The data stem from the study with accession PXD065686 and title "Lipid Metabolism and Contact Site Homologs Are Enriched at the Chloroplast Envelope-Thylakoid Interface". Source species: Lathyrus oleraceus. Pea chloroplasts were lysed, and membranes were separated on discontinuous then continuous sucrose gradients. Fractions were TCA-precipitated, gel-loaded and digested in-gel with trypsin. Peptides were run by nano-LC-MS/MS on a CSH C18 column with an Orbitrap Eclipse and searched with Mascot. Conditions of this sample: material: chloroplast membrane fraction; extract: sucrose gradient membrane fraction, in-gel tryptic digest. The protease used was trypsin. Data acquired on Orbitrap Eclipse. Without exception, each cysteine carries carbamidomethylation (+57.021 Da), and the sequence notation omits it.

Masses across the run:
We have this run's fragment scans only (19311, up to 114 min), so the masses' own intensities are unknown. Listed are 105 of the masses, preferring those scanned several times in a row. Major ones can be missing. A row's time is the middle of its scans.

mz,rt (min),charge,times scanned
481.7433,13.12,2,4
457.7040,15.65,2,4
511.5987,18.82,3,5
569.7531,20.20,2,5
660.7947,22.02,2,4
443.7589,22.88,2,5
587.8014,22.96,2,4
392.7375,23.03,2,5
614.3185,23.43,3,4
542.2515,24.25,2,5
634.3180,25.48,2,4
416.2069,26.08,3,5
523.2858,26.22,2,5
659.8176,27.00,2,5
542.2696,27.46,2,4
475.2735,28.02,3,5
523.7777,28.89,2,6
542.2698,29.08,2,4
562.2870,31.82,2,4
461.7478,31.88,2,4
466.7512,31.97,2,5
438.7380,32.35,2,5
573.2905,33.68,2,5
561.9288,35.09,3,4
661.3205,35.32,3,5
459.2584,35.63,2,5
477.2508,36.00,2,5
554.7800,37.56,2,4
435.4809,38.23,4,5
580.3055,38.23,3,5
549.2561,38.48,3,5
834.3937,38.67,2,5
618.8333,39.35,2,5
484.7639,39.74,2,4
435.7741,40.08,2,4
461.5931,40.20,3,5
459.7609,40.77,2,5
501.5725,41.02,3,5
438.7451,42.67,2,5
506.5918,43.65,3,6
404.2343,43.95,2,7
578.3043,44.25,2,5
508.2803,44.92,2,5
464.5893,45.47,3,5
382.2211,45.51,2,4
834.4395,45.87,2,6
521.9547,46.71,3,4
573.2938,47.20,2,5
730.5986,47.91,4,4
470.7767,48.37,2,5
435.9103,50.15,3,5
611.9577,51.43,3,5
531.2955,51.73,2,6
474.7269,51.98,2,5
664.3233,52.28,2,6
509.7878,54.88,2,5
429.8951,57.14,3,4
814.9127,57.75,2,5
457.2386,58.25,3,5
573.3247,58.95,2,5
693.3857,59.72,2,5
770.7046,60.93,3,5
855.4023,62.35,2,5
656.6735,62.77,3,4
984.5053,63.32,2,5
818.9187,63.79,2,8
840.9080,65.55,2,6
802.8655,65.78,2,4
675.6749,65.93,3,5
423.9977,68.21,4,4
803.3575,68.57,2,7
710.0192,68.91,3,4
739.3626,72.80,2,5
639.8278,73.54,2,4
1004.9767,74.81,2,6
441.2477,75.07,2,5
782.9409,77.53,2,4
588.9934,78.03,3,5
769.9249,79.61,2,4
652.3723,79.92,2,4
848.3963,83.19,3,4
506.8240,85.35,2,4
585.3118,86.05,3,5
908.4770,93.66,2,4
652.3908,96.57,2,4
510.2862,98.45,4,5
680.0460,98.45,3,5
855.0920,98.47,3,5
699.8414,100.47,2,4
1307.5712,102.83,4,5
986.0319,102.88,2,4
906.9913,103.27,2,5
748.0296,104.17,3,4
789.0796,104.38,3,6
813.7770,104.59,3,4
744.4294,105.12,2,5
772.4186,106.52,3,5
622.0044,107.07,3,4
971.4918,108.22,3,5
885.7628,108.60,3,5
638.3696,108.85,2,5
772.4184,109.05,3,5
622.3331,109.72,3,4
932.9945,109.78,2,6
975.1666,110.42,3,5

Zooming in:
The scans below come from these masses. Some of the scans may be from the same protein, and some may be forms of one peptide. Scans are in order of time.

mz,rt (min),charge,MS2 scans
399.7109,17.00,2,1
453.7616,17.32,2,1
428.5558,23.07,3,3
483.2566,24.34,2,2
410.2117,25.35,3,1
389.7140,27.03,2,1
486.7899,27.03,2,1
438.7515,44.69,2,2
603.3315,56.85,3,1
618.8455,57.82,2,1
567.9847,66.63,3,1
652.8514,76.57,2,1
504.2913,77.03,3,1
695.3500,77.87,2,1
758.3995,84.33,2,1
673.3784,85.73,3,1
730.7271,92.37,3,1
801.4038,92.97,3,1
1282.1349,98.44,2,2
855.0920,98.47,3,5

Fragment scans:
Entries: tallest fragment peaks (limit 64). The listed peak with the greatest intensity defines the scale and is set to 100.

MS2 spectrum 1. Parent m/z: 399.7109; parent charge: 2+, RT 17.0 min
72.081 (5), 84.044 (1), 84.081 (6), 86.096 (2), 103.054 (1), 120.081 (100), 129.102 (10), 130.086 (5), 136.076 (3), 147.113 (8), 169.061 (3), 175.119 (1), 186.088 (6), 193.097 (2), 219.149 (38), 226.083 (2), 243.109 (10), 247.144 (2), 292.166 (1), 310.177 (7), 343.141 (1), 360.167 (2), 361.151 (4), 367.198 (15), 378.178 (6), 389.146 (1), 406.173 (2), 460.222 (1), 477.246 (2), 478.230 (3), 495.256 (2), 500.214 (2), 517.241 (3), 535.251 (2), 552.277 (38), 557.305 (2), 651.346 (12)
Assigned peaks:
147.113 → y1
310.177 → y2
367.198 → y3
495.256 → y4
552.277 → y5
651.346 → y6
247.144 → b2
129.102 → y1-H2O
130.086 → y1-NH3
292.166 → y2-H2O
477.246 → y4-H2O
478.230 → y4-NH3
535.251 → y5-NH3
219.149 → a2
186.088 → internal GQ
243.109 → internal GQG
406.173 → internal GQGY
72.081 → immonium V
84.044 → immonium Q-NH3
84.081 → immonium K-NH3
120.081 → immonium F
136.076 → immonium Y
Peptide: FVGQGYK, 99%
From: GPI inositol-deacylase (KIW84_050019, A0A9D4WHG6)

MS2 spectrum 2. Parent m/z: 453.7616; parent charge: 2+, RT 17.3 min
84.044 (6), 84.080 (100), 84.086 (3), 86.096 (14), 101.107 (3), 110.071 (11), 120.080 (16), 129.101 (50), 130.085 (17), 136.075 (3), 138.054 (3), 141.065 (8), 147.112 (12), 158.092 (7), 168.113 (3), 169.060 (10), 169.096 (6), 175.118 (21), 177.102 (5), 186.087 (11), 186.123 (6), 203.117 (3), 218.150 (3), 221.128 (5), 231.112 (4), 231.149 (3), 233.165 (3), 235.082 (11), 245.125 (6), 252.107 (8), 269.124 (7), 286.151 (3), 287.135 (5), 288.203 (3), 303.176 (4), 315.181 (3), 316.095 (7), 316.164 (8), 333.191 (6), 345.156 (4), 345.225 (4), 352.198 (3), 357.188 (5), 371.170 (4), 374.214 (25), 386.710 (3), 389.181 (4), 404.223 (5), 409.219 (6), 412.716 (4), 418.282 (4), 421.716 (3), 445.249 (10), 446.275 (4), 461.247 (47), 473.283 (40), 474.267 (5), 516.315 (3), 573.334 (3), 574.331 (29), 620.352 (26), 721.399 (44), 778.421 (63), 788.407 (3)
Assigned peaks:
175.118 → y1
404.223 → y4
461.247 → y5
721.399 → y7
778.421 → y8
186.123 → b2
333.191 → b3
446.275 → b4
574.331 → b6
158.092 → y1-NH3
245.125 → y2-NH3
352.198 → y7-H2O++
168.113 → b2-H2O
169.096 → b2-NH3
315.181 → b3-H2O
316.164 → b3-NH3
101.107 → a1
418.282 → a4
445.249 → precursor-NH3++
84.080 → immonium K-NH3
86.096 → immonium L/I
120.080 → immonium F
Peptide: KGFIGAASR, 99%
From: Uncharacterized protein (KIW84_070013, A0A9D4VEK6)
Probable co-eluting peptide: ANTFVAQR (2+, m/z 453.74): b2 186.087, b3 287.135, y2 303.176, y3 374.214, y4 473.283, y5 620.352

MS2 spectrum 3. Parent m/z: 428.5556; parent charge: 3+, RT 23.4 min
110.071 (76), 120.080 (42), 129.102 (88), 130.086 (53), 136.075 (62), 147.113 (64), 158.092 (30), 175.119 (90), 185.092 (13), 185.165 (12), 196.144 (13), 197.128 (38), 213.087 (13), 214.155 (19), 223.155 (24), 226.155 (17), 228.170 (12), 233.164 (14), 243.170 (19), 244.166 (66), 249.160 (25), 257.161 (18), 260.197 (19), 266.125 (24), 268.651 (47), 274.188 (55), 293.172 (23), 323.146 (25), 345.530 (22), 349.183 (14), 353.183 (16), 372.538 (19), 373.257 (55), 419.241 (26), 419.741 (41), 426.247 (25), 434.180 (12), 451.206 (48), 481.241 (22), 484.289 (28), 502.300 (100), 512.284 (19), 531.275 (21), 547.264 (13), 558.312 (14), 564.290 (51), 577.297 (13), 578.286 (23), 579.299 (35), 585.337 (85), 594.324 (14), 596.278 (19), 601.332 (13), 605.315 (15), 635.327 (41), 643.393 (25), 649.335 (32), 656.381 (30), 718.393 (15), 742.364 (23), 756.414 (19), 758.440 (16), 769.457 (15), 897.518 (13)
Assigned peaks:
175.119 → y1
274.188 → y2
373.257 → y3
502.300 → y4
649.335 → y5
323.146 → b3
451.206 → b4
564.290 → b5
635.327 → b6
257.161 → y2-NH3
484.289 → y4-H2O
585.337 → y5-CH4SO
769.457 → y7-CH4SO
897.518 → y8-CH4SO
434.180 → b4-NH3
547.264 → b5-NH3
158.092 → a2
110.071 → immonium H
Peptide: NAHQLAM[Oxidation]EVVR, 99%
From: Sulfite reductase [ferredoxin], chloroplastic (SIR, Q75NZ0)

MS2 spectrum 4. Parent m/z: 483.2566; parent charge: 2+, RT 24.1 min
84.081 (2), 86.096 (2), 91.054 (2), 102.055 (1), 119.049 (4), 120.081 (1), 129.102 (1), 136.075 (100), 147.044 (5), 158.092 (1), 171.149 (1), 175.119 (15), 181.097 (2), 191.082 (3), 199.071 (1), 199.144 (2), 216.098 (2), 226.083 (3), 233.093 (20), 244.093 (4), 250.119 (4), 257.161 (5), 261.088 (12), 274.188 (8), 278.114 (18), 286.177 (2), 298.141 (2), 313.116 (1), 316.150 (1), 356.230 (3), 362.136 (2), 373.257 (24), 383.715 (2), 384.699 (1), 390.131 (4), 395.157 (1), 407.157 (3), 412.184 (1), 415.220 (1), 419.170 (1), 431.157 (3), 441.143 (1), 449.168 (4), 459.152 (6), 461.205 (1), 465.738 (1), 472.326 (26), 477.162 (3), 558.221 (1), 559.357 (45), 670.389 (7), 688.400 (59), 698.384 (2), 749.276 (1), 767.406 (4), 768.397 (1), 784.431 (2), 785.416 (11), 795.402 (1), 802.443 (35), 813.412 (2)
Assigned peaks:
175.119 → y1
274.188 → y2
373.257 → y3
472.326 → y4
559.357 → y5
688.400 → y6
802.443 → y7
278.114 → b2
407.157 → b3
158.092 → y1-NH3
257.161 → y2-NH3
356.230 → y3-NH3
670.389 → y6-H2O
784.431 → y7-H2O
785.416 → y7-NH3
261.088 → b2-NH3
390.131 → b3-NH3
477.162 → b4-NH3
250.119 → a2
171.149 → internal VV-CO
199.144 → internal VV
216.098 → internal NE-CO
226.083 → internal NE-H2O
244.093 → internal NE
286.177 → internal SVV
298.141 → internal ESV-H2O
316.150 → internal ESV
415.220 → internal ESVV
102.055 → immonium E
136.075 → immonium Y
Peptide: YNESVVVR, 99%
From: Sulfite reductase [ferredoxin], chloroplastic (SIR, Q75NZ0)

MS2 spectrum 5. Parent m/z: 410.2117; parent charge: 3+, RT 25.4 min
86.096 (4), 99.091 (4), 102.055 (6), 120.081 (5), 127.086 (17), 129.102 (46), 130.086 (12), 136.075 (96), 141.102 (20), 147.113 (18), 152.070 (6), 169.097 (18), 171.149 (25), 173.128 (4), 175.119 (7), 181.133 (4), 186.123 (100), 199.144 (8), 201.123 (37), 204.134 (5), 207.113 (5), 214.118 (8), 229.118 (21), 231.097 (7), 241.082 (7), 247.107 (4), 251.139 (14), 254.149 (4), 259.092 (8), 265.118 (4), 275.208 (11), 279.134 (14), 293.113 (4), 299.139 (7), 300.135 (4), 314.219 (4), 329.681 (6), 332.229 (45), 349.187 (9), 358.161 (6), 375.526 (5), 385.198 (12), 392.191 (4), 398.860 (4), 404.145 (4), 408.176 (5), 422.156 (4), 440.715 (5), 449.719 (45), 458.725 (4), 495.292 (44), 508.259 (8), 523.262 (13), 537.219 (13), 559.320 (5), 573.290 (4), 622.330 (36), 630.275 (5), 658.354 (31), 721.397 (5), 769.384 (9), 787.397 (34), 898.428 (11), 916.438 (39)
Assigned peaks:
147.113 → y1
275.208 → y2
332.229 → y3
495.292 → y4
658.354 → y5
329.681 → y5++
787.397 → y6
916.438 → y7
458.725 → y7++
508.259 → y8++
214.118 → b2
129.102 → y1-H2O
130.086 → y1-NH3
314.219 → y3-H2O
769.384 → y6-H2O
385.198 → y6-H2O++
898.428 → y7-H2O
449.719 → y7-H2O++
186.123 → a2
201.123 → internal VE-CO
229.118 → internal VE
231.097 → internal EE-CO
241.082 → internal EE-H2O
259.092 → internal EE
265.118 → internal EY-CO
293.113 → internal EY
349.187 → internal YGK
358.161 → internal VEE
404.145 → internal EEY-H2O
422.156 → internal EEY
102.055 → immonium E
136.075 → immonium Y
Peptide: NVVEEYYGKK, 99%
From: Sulfite reductase [ferredoxin], chloroplastic (SIR, Q75NZ0)
Probable co-eluting peptide: VVVFNSR (2+, m/z 410.74): y1 175.119, b2 199.144, y4 523.262, b5 559.320, y5 622.330, y6 721.397

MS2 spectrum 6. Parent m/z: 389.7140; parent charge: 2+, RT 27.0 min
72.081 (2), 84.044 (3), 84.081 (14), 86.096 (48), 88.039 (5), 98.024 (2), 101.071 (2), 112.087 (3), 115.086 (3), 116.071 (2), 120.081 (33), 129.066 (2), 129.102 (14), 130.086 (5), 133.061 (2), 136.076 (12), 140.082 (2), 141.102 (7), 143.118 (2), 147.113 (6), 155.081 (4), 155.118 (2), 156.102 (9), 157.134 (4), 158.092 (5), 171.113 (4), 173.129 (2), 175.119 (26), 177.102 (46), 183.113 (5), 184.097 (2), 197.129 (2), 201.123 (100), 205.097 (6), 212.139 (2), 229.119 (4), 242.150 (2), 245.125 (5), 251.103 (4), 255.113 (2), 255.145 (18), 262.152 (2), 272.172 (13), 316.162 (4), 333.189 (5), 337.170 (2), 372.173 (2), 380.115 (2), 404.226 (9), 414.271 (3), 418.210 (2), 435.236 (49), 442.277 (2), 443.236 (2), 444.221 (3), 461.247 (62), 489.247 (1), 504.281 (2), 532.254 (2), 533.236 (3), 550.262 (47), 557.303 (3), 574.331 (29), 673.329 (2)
Compared with scan 2, this peptide measures about 128.10 Da lighter. The peaks in common include scan 2's y1, y4 and y5. Moved by the same mass: scan 2's b3 to 205.097 (b2 here).
Assigned peaks:
175.119 → y1
262.152 → y2
333.189 → y3
404.226 → y4
461.247 → y5
574.331 → y6
205.097 → b2
158.092 → y1-NH3
245.125 → y2-NH3
316.162 → y3-NH3
443.236 → y5-H2O
444.221 → y5-NH3
557.303 → y6-NH3
177.102 → a2
101.071 → internal GA-CO
129.066 → internal GA
143.118 → internal IG-CO
171.113 → internal IG
242.150 → internal IGA
86.096 → immonium L/I
112.087 → immonium R-NH3
120.081 → immonium F
Peptide: GFIGAASR, 99%
From: Uncharacterized protein (KIW84_070013, A0A9D4VEK6)

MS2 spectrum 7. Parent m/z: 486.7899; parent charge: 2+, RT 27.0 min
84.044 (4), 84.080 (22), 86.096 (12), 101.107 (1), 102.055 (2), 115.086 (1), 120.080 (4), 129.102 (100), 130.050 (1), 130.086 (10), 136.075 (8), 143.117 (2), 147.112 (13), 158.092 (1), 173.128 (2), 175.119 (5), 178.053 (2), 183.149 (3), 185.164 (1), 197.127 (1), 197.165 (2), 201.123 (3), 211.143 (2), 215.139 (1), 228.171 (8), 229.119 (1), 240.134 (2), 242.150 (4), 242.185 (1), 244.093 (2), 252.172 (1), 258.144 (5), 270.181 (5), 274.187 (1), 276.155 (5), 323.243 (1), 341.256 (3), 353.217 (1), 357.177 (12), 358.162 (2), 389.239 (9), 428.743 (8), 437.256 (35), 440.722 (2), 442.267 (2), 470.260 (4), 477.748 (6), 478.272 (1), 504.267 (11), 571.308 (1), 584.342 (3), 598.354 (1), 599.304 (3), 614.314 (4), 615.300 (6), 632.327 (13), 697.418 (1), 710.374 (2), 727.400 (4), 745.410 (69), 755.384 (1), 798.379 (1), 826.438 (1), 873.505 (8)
Assigned peaks:
147.112 → y1
276.155 → y2
389.239 → y3
504.267 → y4
632.327 → y5
745.410 → y6
873.505 → y7
437.256 → y7++
228.171 → b2
341.256 → b3
584.342 → b5
697.418 → b6
129.102 → y1-H2O
130.086 → y1-NH3
258.144 → y2-H2O
614.314 → y5-H2O
615.300 → y5-NH3
727.400 → y6-H2O
428.743 → y7-NH3++
211.143 → b2-NH3
323.243 → b3-H2O
478.272 → precursor-NH3++
201.123 → internal DL-CO
229.119 → internal DL
242.150 → internal LQ
242.185 → internal KL
244.093 → internal QD
357.177 → internal LQD
358.162 → internal DLE
470.260 → internal LQDL
84.044 → immonium E-H2O
84.080 → immonium K-NH3
86.096 → immonium L/I
101.107 → immonium K
102.055 → immonium E
Peptide: VKLQDLEK, 99%
From: a variant or close relative of Sulfite reductase [ferredoxin], chloroplastic (SIR, Q75NZ0)

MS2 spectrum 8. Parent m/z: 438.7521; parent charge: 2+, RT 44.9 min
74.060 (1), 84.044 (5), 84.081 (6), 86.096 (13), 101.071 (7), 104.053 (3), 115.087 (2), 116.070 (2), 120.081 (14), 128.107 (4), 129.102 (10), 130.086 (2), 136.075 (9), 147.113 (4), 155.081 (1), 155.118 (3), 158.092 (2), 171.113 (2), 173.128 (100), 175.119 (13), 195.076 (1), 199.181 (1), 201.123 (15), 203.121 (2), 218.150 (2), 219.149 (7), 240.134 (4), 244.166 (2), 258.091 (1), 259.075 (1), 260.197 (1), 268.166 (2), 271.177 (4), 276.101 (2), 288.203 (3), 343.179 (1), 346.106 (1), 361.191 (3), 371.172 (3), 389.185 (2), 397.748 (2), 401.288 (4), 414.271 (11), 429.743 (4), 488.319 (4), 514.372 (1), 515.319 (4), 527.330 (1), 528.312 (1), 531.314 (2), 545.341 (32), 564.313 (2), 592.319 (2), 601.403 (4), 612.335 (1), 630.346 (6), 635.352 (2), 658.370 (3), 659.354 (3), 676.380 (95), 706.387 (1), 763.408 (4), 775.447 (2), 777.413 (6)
Assigned peaks:
175.119 → y1
288.203 → y2
401.288 → y3
488.319 → y4
545.341 → y5
676.380 → y6
775.447 → y7
201.123 → b2
389.185 → b4
158.092 → y1-NH3
271.177 → y2-NH3
527.330 → y5-H2O
528.312 → y5-NH3
658.370 → y6-H2O
659.354 → y6-NH3
371.172 → b4-H2O
74.060 → a1
173.128 → a2
361.191 → a4
429.743 → precursor-H2O++
258.091 → internal MGS-H2O
276.101 → internal MGS
86.096 → immonium L/I
104.053 → immonium M
Peptide: TVMGSIIR, 99%
From: Sulfite reductase [ferredoxin], chloroplastic (SIR, Q75NZ0)
Probable co-eluting peptide: LGAAFIER (2+, m/z 438.75): b2 171.113, y4 564.313, y5 635.352, y6 706.387, y7 763.408

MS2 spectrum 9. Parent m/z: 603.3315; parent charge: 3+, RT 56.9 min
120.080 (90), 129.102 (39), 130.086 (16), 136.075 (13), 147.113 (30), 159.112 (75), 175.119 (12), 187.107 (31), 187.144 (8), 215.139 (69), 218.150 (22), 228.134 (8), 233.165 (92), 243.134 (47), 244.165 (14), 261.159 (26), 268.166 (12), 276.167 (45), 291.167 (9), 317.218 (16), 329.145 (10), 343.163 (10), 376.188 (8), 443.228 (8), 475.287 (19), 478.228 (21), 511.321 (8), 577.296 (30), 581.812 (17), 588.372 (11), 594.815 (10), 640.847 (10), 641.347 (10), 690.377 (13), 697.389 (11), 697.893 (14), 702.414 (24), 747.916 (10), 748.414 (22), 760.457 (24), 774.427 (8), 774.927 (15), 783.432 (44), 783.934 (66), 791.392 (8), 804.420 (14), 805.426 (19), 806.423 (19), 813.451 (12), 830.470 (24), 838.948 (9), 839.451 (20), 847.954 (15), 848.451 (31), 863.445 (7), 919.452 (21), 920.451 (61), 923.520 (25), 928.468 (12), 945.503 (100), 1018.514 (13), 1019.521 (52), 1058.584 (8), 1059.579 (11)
Assigned peaks:
147.113 → y1
218.150 → y2
317.218 → y3
159.112 → y3++
760.457 → y8
923.520 → y9
640.847 → y12++
697.389 → y13++
747.916 → y14++
783.432 → y15++
847.954 → y16++
243.134 → b2
129.102 → y1-H2O
130.086 → y1-NH3
774.427 → y15-H2O++
838.948 → y16-H2O++
215.139 → a2
343.163 → internal LND
136.075 → immonium Y
641.347 → y12++ iso1
697.893 → y13++ iso1
774.927 → y15-H2O++ iso1
783.934 → y15++ iso1
848.451 → y16++ iso1
Peptide: LEATLNDKYGVSTVVAK, 99%
From: GPI inositol-deacylase (KIW84_050019, A0A9D4WHG6)

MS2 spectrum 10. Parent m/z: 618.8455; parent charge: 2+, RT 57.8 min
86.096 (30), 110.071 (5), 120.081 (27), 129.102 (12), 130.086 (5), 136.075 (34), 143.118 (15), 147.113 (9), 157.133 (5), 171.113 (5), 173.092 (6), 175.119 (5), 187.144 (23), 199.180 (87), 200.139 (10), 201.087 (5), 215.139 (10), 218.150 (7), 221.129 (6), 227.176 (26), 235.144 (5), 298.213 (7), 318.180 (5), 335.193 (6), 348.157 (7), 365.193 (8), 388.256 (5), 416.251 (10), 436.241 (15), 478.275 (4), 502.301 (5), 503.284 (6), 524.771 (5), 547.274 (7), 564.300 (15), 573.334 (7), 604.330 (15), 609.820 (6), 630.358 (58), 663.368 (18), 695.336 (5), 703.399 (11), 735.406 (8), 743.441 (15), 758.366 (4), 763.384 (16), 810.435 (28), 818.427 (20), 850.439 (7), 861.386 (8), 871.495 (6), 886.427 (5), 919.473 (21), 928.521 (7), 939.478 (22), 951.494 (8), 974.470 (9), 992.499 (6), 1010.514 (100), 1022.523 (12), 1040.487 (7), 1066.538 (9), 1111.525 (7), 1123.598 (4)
Assigned peaks:
147.113 → y1
335.193 → y3
436.241 → y4
564.300 → y5
663.368 → y6
810.435 → y7
939.478 → y8
1010.514 → y9
1123.598 → y10
227.176 → b2
298.213 → b3
129.102 → y1-H2O
130.086 → y1-NH3
547.274 → y5-NH3
992.499 → y9-H2O
199.180 → a2
173.092 → internal AE-CO
201.087 → internal AE
348.157 → internal AEF
86.096 → immonium L/I
120.081 → immonium F
Peptide: LIAEFVQTSTK, 99%
From: AB hydrolase-1 domain-containing protein (KIW84_073448, A0A9D4VQZ8)
Probable co-eluting peptide: NIHLNGNYGGALGANGLAK (3+, m/z 618.66): y2 218.150, b3 365.193, y4 388.256, b4 478.275, y5 502.301, y6 573.334, y7 630.358, y8 743.441, b7 763.384, y10 871.495, y11 928.521, b10 1040.487, b11 1111.525

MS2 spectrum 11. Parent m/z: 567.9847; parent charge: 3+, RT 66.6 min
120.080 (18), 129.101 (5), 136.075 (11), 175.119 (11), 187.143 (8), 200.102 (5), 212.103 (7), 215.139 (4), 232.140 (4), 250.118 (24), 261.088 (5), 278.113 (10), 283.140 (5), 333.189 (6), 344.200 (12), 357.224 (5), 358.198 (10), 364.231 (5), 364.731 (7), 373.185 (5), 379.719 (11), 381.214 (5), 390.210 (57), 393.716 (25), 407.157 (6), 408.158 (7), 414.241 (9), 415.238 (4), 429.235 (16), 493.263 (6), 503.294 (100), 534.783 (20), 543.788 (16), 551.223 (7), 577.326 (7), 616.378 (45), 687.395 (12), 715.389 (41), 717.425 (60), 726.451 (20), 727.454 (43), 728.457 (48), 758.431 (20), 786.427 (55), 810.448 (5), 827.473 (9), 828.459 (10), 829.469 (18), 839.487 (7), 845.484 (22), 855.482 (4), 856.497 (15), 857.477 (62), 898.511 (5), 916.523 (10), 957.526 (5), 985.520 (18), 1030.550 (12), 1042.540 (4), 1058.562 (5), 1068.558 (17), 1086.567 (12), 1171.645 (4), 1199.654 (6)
Assigned peaks:
175.119 → y1
232.140 → y2
333.189 → y3
390.210 → y4
503.294 → y5
616.378 → y6
717.425 → y7
845.484 → y8
916.523 → y9
357.224 → b3
715.389 → b7
358.198 → b7++
786.427 → b8
393.716 → b8++
429.235 → b9++
985.520 → b10
493.263 → b10++
1086.567 → b11
543.788 → b11++
1199.654 → b12
373.185 → y4-NH3
827.473 → y8-H2O
828.459 → y8-NH3
414.241 → y8-H2O++
898.511 → y9-H2O
1068.558 → b11-H2O
534.783 → b11-H2O++
687.395 → a7
758.431 → a8
957.526 → a10
187.143 → internal TI-CO
200.102 → internal AQ
212.103 → internal PGG
215.139 → internal TI
120.080 → immonium F
Peptide: SRLPGGFAAQTIIGTGR, 99%
From: Small ribosomal subunit protein uS9c (KIW84_060255, A0A9D4W0X8)

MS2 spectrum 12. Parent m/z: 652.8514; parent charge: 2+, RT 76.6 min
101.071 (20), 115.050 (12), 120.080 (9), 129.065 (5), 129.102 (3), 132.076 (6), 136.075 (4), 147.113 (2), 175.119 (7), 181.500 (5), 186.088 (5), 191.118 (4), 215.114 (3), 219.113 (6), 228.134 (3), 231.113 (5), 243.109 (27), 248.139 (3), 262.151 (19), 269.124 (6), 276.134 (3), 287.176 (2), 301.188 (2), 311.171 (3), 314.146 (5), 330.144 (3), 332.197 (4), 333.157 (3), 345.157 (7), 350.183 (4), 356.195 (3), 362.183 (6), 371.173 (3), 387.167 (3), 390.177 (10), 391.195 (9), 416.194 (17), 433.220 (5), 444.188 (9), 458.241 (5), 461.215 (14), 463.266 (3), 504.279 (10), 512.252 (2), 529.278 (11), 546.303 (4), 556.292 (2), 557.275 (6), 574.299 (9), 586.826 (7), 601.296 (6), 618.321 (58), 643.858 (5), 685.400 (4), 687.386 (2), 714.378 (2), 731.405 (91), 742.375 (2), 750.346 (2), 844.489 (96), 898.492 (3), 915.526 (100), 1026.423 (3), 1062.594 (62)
Assigned peaks:
175.119 → y1
262.151 → y2
391.195 → y3
504.279 → y4
618.321 → y5
731.405 → y6
844.489 → y7
915.526 → y8
1062.594 → y9
115.050 → b2
243.109 → b3
390.177 → b4
461.215 → b5
574.299 → b6
687.386 → b7
601.296 → y5-NH3
714.378 → y6-NH3
898.492 → y8-NH3
586.826 → y10-H2O++
444.188 → b5-NH3
556.292 → b6-H2O
557.275 → b6-NH3
215.114 → a3
362.183 → a4
433.220 → a5
546.303 → a6
186.088 → internal GQ
191.118 → internal FA-CO
219.113 → internal FA
228.134 → internal IN
248.139 → internal QF-CO
276.134 → internal QF
332.197 → internal FAL
333.157 → internal GQF
101.071 → immonium Q
120.080 → immonium F
Peptide: GGQFALINLESR, 99%
From: Uncharacterized protein (KIW84_070013, A0A9D4VEK6)

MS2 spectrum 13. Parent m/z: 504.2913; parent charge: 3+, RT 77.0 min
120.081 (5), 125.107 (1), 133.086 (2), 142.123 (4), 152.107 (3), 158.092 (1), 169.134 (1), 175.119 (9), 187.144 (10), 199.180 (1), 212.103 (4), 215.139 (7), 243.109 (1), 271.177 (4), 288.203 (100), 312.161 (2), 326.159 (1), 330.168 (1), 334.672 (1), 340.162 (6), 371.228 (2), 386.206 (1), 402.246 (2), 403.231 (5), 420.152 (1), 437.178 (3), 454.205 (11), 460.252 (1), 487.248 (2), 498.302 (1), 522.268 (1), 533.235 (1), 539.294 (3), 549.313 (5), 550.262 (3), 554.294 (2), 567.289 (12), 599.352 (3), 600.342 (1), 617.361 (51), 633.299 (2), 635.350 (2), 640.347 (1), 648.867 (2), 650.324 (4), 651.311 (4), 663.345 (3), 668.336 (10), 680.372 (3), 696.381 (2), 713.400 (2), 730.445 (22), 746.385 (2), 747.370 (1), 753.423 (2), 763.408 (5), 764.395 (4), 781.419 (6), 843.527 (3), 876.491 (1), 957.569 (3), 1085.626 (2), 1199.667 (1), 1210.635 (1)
Assigned peaks:
175.119 → y1
288.203 → y2
403.231 → y3
617.361 → y5
730.445 → y6
843.527 → y7
957.569 → y8
1085.626 → y9
1199.667 → y10
600.342 → y10++
648.867 → y11++
215.139 → b2
554.294 → b5
668.336 → b6
781.419 → b7
158.092 → y1-NH3
271.177 → y2-NH3
386.206 → y3-NH3
487.248 → y4-NH3
599.352 → y5-H2O
640.347 → y11-NH3++
650.324 → b6-H2O
651.311 → b6-NH3
763.408 → b7-H2O
764.395 → b7-NH3
876.491 → b8-H2O
187.144 → a2
753.423 → a7
212.103 → internal PN
243.109 → internal NQ
330.168 → internal LTD
340.162 → internal PNQ
454.205 → internal PNQN
567.289 → internal PNQNL
680.372 → internal PNQNLI
Peptide: LTPNQNLILTDIR, 70% / LTPNQNIILTDIR, 30%
The I/L forms fit the peaks equally well.
From: Sulfite reductase [ferredoxin], chloroplastic (SIR, Q75NZ0)
Probable co-eluting peptide: LRIDTNTFFQVR (3+, m/z 503.94): y3 402.246, b4 498.302, y4 549.313, y5 696.381

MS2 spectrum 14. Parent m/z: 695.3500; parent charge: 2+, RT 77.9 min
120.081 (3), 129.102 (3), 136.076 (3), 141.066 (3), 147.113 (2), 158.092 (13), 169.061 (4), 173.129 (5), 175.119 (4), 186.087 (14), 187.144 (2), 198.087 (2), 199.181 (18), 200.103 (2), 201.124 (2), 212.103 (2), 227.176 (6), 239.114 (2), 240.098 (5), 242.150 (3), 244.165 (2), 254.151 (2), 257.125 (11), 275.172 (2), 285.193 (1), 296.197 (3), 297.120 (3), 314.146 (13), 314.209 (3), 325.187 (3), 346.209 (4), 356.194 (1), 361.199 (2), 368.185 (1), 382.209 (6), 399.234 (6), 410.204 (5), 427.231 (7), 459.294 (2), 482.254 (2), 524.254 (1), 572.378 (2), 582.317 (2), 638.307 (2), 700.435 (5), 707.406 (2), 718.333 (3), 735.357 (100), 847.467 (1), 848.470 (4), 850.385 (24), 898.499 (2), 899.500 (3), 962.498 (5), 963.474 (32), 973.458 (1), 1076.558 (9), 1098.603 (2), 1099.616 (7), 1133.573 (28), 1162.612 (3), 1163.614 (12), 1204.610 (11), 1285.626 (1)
Assigned peaks:
175.119 → y1
361.199 → y2
638.307 → y4
735.357 → y5
850.385 → y6
963.474 → y7
1076.558 → y8
1133.573 → y9
1204.610 → y10
186.087 → b2
257.125 → b3
314.146 → b4
427.231 → b5
718.333 → y5-NH3
169.061 → b2-NH3
239.114 → b3-H2O
240.098 → b3-NH3
297.120 → b4-NH3
410.204 → b5-NH3
158.092 → a2
399.234 → a5
199.181 → internal LI-CO
200.103 → internal AAG
212.103 → internal PN
227.176 → internal LI
242.150 → internal AGL
136.076 → immonium Y
Peptide: NAAGLIDPNYWR, 99%
From: GPI inositol-deacylase (KIW84_050019, A0A9D4WHG6)

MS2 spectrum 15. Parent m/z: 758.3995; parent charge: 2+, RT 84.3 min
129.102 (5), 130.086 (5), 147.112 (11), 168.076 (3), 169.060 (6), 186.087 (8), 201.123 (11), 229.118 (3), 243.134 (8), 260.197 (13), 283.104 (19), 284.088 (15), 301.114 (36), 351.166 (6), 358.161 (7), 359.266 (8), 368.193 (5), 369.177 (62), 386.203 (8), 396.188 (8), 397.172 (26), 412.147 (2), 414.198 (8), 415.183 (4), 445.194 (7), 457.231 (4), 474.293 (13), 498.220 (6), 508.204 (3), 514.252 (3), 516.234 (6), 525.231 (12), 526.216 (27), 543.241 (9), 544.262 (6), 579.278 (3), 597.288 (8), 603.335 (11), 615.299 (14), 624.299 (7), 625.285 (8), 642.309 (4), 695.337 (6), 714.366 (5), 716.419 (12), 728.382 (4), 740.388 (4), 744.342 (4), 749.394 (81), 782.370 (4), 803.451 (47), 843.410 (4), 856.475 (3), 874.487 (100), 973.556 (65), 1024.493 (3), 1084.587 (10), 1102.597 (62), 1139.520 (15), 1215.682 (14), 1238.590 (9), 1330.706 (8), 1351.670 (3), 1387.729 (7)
Assigned peaks:
147.112 → y1
260.197 → y2
359.266 → y3
474.293 → y4
603.335 → y5
716.419 → y6
803.451 → y7
874.487 → y8
973.556 → y9
1102.597 → y10
1215.682 → y11
1330.706 → y12
1387.729 → y13
186.087 → b2
301.114 → b3
414.198 → b4
543.241 → b5
642.309 → b6
129.102 → y1-H2O
130.086 → y1-NH3
856.475 → y8-H2O
1084.587 → y10-H2O
168.076 → b2-H2O
169.060 → b2-NH3
283.104 → b3-H2O
284.088 → b3-NH3
396.188 → b4-H2O
397.172 → b4-NH3
525.231 → b5-H2O
526.216 → b5-NH3
624.299 → b6-H2O
625.285 → b6-NH3
695.337 → b7-H2O
782.370 → b8-H2O
1024.493 → b10-H2O
1139.520 → b11-H2O
1238.590 → b12-H2O
1351.670 → b13-H2O
386.203 → a4
749.394 → precursor-H2O++
201.123 → internal SL
229.118 → internal DI
243.134 → internal IE
358.161 → internal DIE
415.183 → internal GDIE
445.194 → internal SLED
457.231 → internal DIEV
Peptide: QGDIEVASLEDVIK, 99%
From: Protein TIC 22-like, chloroplastic (KIW84_071927, A0A9D4VM10)

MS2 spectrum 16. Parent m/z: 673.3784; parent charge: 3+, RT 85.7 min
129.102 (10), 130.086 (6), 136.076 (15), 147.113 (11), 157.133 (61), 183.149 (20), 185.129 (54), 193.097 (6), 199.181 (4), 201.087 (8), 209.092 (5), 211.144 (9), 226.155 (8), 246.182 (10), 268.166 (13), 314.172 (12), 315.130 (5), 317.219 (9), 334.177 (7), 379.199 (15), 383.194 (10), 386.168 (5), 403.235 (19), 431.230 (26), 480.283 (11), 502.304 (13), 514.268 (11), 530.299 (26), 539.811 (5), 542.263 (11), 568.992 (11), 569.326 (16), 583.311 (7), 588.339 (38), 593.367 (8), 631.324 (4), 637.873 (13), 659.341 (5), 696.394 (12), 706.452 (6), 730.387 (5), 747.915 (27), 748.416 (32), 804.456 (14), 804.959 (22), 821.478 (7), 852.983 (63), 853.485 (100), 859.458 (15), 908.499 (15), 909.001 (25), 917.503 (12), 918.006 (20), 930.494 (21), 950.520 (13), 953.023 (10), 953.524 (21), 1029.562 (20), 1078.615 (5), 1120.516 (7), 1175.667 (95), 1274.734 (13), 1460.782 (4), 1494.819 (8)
Assigned peaks:
147.113 → y1
246.182 → y2
317.219 → y3
480.283 → y4
593.367 → y5
706.452 → y6
821.478 → y7
950.520 → y8
1078.615 → y9
539.811 → y9++
1175.667 → y10
588.339 → y10++
1274.734 → y11
637.873 → y11++
1494.819 → y13
747.915 → y13++
804.456 → y14++
852.983 → y15++
568.992 → y15+++
917.503 → y16++
953.023 → y17++
185.129 → b2
314.172 → b3
129.102 → y1-H2O
130.086 → y1-NH3
908.499 → y16-H2O++
157.133 → a2
183.149 → internal PL-CO
201.087 → internal AE
211.144 → internal PL
226.155 → internal PK
268.166 → internal PLG
334.177 → internal LGY
431.230 → internal PLGY
530.299 → internal PLGYV
583.311 → internal PKEDI
696.394 → internal PKEDIL
136.076 → immonium Y
569.326 → y15+++ iso1
748.416 → y13++ iso1
804.959 → y14++ iso1
853.485 → y15++ iso1
909.001 → y16-H2O++ iso1
918.006 → y16++ iso1
953.524 → y17++ iso1
Peptide: LAEPLGYVPKEDILYAVK, 99%
From: Sulfite reductase [ferredoxin], chloroplastic (SIR, Q75NZ0)

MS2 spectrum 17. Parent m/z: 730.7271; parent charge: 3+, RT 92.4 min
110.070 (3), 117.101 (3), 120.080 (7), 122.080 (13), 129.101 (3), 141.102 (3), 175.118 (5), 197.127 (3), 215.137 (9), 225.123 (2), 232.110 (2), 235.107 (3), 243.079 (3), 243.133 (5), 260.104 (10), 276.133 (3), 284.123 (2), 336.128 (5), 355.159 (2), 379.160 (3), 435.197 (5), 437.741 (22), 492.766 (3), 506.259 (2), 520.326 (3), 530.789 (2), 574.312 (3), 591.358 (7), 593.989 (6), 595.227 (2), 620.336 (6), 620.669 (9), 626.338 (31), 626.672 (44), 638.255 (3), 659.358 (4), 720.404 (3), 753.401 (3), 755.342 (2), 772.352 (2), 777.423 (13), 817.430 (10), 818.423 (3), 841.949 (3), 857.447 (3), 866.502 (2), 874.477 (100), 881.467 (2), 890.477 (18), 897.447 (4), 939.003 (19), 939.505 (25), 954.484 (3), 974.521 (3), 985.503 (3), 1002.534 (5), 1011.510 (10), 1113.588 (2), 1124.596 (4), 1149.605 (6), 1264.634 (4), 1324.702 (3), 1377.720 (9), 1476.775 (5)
Assigned peaks:
175.118 → y1
659.358 → y6
817.430 → y8
954.484 → y9
1011.510 → y10
506.259 → y10++
1124.596 → y11
1324.702 → y13
841.949 → y17++
890.477 → y18++
939.003 → y19++
626.338 → y19+++
974.521 → y20++
243.133 → b2
881.467 → y18-H2O++
225.123 → b2-H2O
215.137 → a2
110.070 → immonium H
626.672 → y19+++ iso1
939.505 → y19++ iso1
Peptide: ELAPPGSTLSLIGHSAGGWLAR, 99%
From: GPI inositol-deacylase (KIW84_050019, A0A9D4WHG6)

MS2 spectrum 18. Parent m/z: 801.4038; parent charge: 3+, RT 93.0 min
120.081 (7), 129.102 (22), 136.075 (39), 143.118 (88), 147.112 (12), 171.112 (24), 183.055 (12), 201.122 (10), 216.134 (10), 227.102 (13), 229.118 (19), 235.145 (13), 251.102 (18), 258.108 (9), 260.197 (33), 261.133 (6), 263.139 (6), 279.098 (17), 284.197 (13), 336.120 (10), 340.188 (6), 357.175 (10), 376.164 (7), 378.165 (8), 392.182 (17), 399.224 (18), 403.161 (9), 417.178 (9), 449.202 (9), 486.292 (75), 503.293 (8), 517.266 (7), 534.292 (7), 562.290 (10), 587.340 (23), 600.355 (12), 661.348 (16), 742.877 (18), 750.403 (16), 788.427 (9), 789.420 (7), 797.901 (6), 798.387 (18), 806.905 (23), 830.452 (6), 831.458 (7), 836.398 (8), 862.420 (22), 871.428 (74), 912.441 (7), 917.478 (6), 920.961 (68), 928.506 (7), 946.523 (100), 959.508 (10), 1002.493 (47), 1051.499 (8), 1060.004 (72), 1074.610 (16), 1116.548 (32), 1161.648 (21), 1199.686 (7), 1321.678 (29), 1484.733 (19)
Assigned peaks:
147.112 → y1
260.197 → y2
486.292 → y4
587.340 → y5
750.403 → y6
946.523 → y8
1074.610 → y9
1161.648 → y10
1321.678 → y11
1484.733 → y12
742.877 → y12++
806.905 → y13++
871.428 → y14++
920.961 → y15++
1002.493 → y16++
1060.004 → y17++
1116.548 → y18++
171.112 → b2
284.197 → b3
399.224 → b4
562.290 → b5
129.102 → y1-H2O
831.458 → y7-H2O
928.506 → y8-H2O
797.901 → y13-H2O++
798.387 → y13-NH3++
862.420 → y14-H2O++
912.441 → y15-NH3++
1051.499 → y17-NH3++
143.118 → a2
534.292 → a5
201.122 → internal LD-CO
216.134 → internal SK
227.102 → internal PE
229.118 → internal LD
235.145 → internal YV-CO
251.102 → internal DY-CO
258.108 → internal EQ
263.139 → internal YV
279.098 → internal DY
340.188 → internal PEL
357.175 → internal VEQ
376.164 → internal CSK
378.165 → internal DYV
392.182 → internal LDY
136.075 → immonium Y
Peptide: GLLDYVEQYCSKPVYTPELK, 99%
From: GPI inositol-deacylase (KIW84_050019, A0A9D4WHG6)

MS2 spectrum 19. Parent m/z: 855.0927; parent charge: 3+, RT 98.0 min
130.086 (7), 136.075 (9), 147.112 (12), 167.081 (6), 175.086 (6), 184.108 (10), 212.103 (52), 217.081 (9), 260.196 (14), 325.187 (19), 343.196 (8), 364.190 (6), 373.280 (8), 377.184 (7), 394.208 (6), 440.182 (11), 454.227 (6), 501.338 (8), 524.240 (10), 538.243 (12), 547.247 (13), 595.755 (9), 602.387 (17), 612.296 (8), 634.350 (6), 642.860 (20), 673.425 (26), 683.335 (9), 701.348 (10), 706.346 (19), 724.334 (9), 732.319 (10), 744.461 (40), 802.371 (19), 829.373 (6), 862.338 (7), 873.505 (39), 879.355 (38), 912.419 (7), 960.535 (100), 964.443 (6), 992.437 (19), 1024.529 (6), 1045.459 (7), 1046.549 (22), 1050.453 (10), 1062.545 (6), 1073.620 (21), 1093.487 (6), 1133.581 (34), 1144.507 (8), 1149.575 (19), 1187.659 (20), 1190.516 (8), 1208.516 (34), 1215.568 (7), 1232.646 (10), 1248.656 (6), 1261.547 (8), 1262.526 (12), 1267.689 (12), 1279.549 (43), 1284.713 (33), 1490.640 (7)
Assigned peaks:
147.112 → y1
260.196 → y2
373.280 → y3
501.338 → y4
602.387 → y5
673.425 → y6
744.461 → y7
873.505 → y8
960.535 → y9
1073.620 → y10
1187.659 → y11
1284.713 → y12
642.860 → y12++
732.319 → b6
879.355 → b7
992.437 → b8
1093.487 → b9
1208.516 → b10
1279.549 → b11
1490.640 → b13
130.086 → y1-NH3
1267.689 → y12-NH3
634.350 → y12-NH3++
1144.507 → b10-CH4SO
1261.547 → b11-H2O
1262.526 → b11-NH3
964.443 → a8
184.108 → internal PN-CO
212.103 → internal PN
217.081 → internal TD
325.187 → internal PLN
343.196 → internal TQL
454.227 → internal PLNE
612.296 → internal PNLSEA
136.075 → immonium Y
Peptide: YPLNEDM[Oxidation]LTDAPNLSEAATQLIK, 95%
From: Sulfite reductase [ferredoxin], chloroplastic (SIR, Q75NZ0)

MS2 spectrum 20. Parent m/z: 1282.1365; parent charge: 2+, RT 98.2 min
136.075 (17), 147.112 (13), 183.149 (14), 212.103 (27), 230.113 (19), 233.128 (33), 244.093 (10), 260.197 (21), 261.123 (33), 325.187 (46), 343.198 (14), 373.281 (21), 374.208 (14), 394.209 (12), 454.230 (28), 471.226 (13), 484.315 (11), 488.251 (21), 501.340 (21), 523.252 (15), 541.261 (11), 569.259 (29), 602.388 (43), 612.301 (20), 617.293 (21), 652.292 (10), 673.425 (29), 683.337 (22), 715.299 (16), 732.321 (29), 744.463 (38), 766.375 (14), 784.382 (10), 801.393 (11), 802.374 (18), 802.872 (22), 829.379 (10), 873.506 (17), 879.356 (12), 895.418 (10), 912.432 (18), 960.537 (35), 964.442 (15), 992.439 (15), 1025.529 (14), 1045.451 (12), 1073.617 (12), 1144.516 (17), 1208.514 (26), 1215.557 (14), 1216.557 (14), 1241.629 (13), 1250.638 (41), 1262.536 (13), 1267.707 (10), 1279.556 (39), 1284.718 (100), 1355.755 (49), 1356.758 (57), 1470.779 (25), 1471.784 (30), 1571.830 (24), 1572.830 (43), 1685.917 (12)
Same neutral mass as scan 19, in a different charge state and at about the same time. The peaks in common include that scan's y4, y5, y6, y7, y8, y9, y10 and y12.
Assigned peaks:
147.112 → y1
260.197 → y2
373.281 → y3
501.340 → y4
602.388 → y5
673.425 → y6
744.463 → y7
873.506 → y8
960.537 → y9
1073.617 → y10
1284.718 → y12
1355.755 → y13
1470.779 → y14
1571.830 → y15
261.123 → b2
374.208 → b3
488.251 → b4
617.293 → b5
732.321 → b6
879.356 → b7
992.439 → b8
1208.514 → b10
1279.556 → b11
484.315 → y4-NH3
471.226 → b4-NH3
715.299 → b6-NH3
1144.516 → b10-CH4SO
1215.557 → b11-CH4SO
1262.536 → b11-NH3
233.128 → a2
964.442 → a8
212.103 → internal PN
230.113 → internal TQ
244.093 → internal NE
325.187 → internal PLN
343.198 → internal TQL
454.230 → internal PLNE
541.261 → internal PNLSE
569.259 → internal PLNED
612.301 → internal PNLSEA
136.075 → immonium Y
1216.557 → b11-CH4SO iso1
1356.758 → y13 iso1
1471.784 → y14 iso1
1572.830 → y15 iso1
Peptide: YPLNEDM[Oxidation]LTDAPNLSEAATQLIK, 99%
From: Sulfite reductase [ferredoxin], chloroplastic (SIR, Q75NZ0)

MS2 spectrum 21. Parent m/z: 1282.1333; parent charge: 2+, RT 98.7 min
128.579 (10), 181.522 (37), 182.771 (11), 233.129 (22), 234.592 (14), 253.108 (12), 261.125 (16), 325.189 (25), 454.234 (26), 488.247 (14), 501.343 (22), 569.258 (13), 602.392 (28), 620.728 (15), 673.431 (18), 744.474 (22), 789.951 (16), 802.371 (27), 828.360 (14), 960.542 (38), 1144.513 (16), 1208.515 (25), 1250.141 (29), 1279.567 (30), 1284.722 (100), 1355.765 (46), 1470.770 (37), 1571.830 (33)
Same neutral mass as scan 19, at another charge. Shared peaks include that scan's b10, b11, y4, y5, y6, y7, y9 and y12.
Assigned peaks:
501.343 → y4
602.392 → y5
673.431 → y6
744.474 → y7
960.542 → y9
1284.722 → y12
1355.765 → y13
1470.770 → y14
1571.830 → y15
261.125 → b2
488.247 → b4
1208.515 → b10
1279.567 → b11
233.129 → a2
1250.141 → precursor-CH4SO++
325.189 → internal PLN
454.234 → internal PLNE
569.258 → internal PLNED
Peptide: YPLNEDM[Oxidation]LTDAPNLSEAATQLIK, 99%
From: Sulfite reductase [ferredoxin], chloroplastic (SIR, Q75NZ0)

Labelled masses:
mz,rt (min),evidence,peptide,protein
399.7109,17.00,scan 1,FVGQGYK,GPI inositol-deacylase (A0A9D4WHG6)
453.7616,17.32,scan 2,KGFIGAASR,Uncharacterized protein (A0A9D4VEK6)
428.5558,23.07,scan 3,NAHQLAM[Oxidation]EVVR,SIR
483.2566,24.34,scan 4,YNESVVVR,SIR
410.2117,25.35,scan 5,NVVEEYYGKK,SIR
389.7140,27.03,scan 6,GFIGAASR,Uncharacterized protein (A0A9D4VEK6)
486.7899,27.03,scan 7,VKLQDLEK,a variant or close relative of SIR
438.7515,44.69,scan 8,TVMGSIIR,SIR
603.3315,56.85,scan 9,LEATLNDKYGVSTVVAK,GPI inositol-deacylase (A0A9D4WHG6)
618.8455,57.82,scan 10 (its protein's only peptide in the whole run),LIAEFVQTSTK,AB hydrolase-1 domain-containing protein (A0A9D4VQZ8) (rests on one peptide)
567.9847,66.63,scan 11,SRLPGGFAAQTIIGTGR,Small ribosomal subunit protein uS9c (A0A9D4W0X8)
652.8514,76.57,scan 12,GGQFALINLESR,Uncharacterized protein (A0A9D4VEK6)
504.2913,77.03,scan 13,LTPNQNLILTDIR (I or L uncertain),SIR
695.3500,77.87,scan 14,NAAGLIDPNYWR,GPI inositol-deacylase (A0A9D4WHG6)
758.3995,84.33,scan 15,QGDIEVASLEDVIK,"Protein TIC 22-like, chloroplastic (A0A9D4VM10)"
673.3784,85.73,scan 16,LAEPLGYVPKEDILYAVK,SIR
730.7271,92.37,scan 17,ELAPPGSTLSLIGHSAGGWLAR,GPI inositol-deacylase (A0A9D4WHG6)
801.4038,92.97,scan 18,GLLDYVEQYCSKPVYTPELK,GPI inositol-deacylase (A0A9D4WHG6)
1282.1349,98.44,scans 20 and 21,YPLNEDM[Oxidation]LTDAPNLSEAATQLIK,SIR
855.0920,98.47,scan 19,YPLNEDM[Oxidation]LTDAPNLSEAATQLIK,SIR

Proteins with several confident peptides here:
- Scans 1, 9, 14, 17 and 18: 5 peptides of GPI inositol-deacylase (KIW84_050019, A0A9D4WHG6). These scans cover residues 52-68, 77-88, 113-134, 171-190 and 247-253 of its 315 residues.
- Scans 2, 6 and 12: 3 peptides of Uncharacterized protein (KIW84_070013, A0A9D4VEK6). These scans cover residues 271-282 and 290-298 of its 358 residues.
- Scans 3, 4, 5, 7, 8, 13, 16, 19, 20 and 21: 8 peptides of Sulfite reductase [ferredoxin], chloroplastic (SIR, Q75NZ0) or of its close relatives.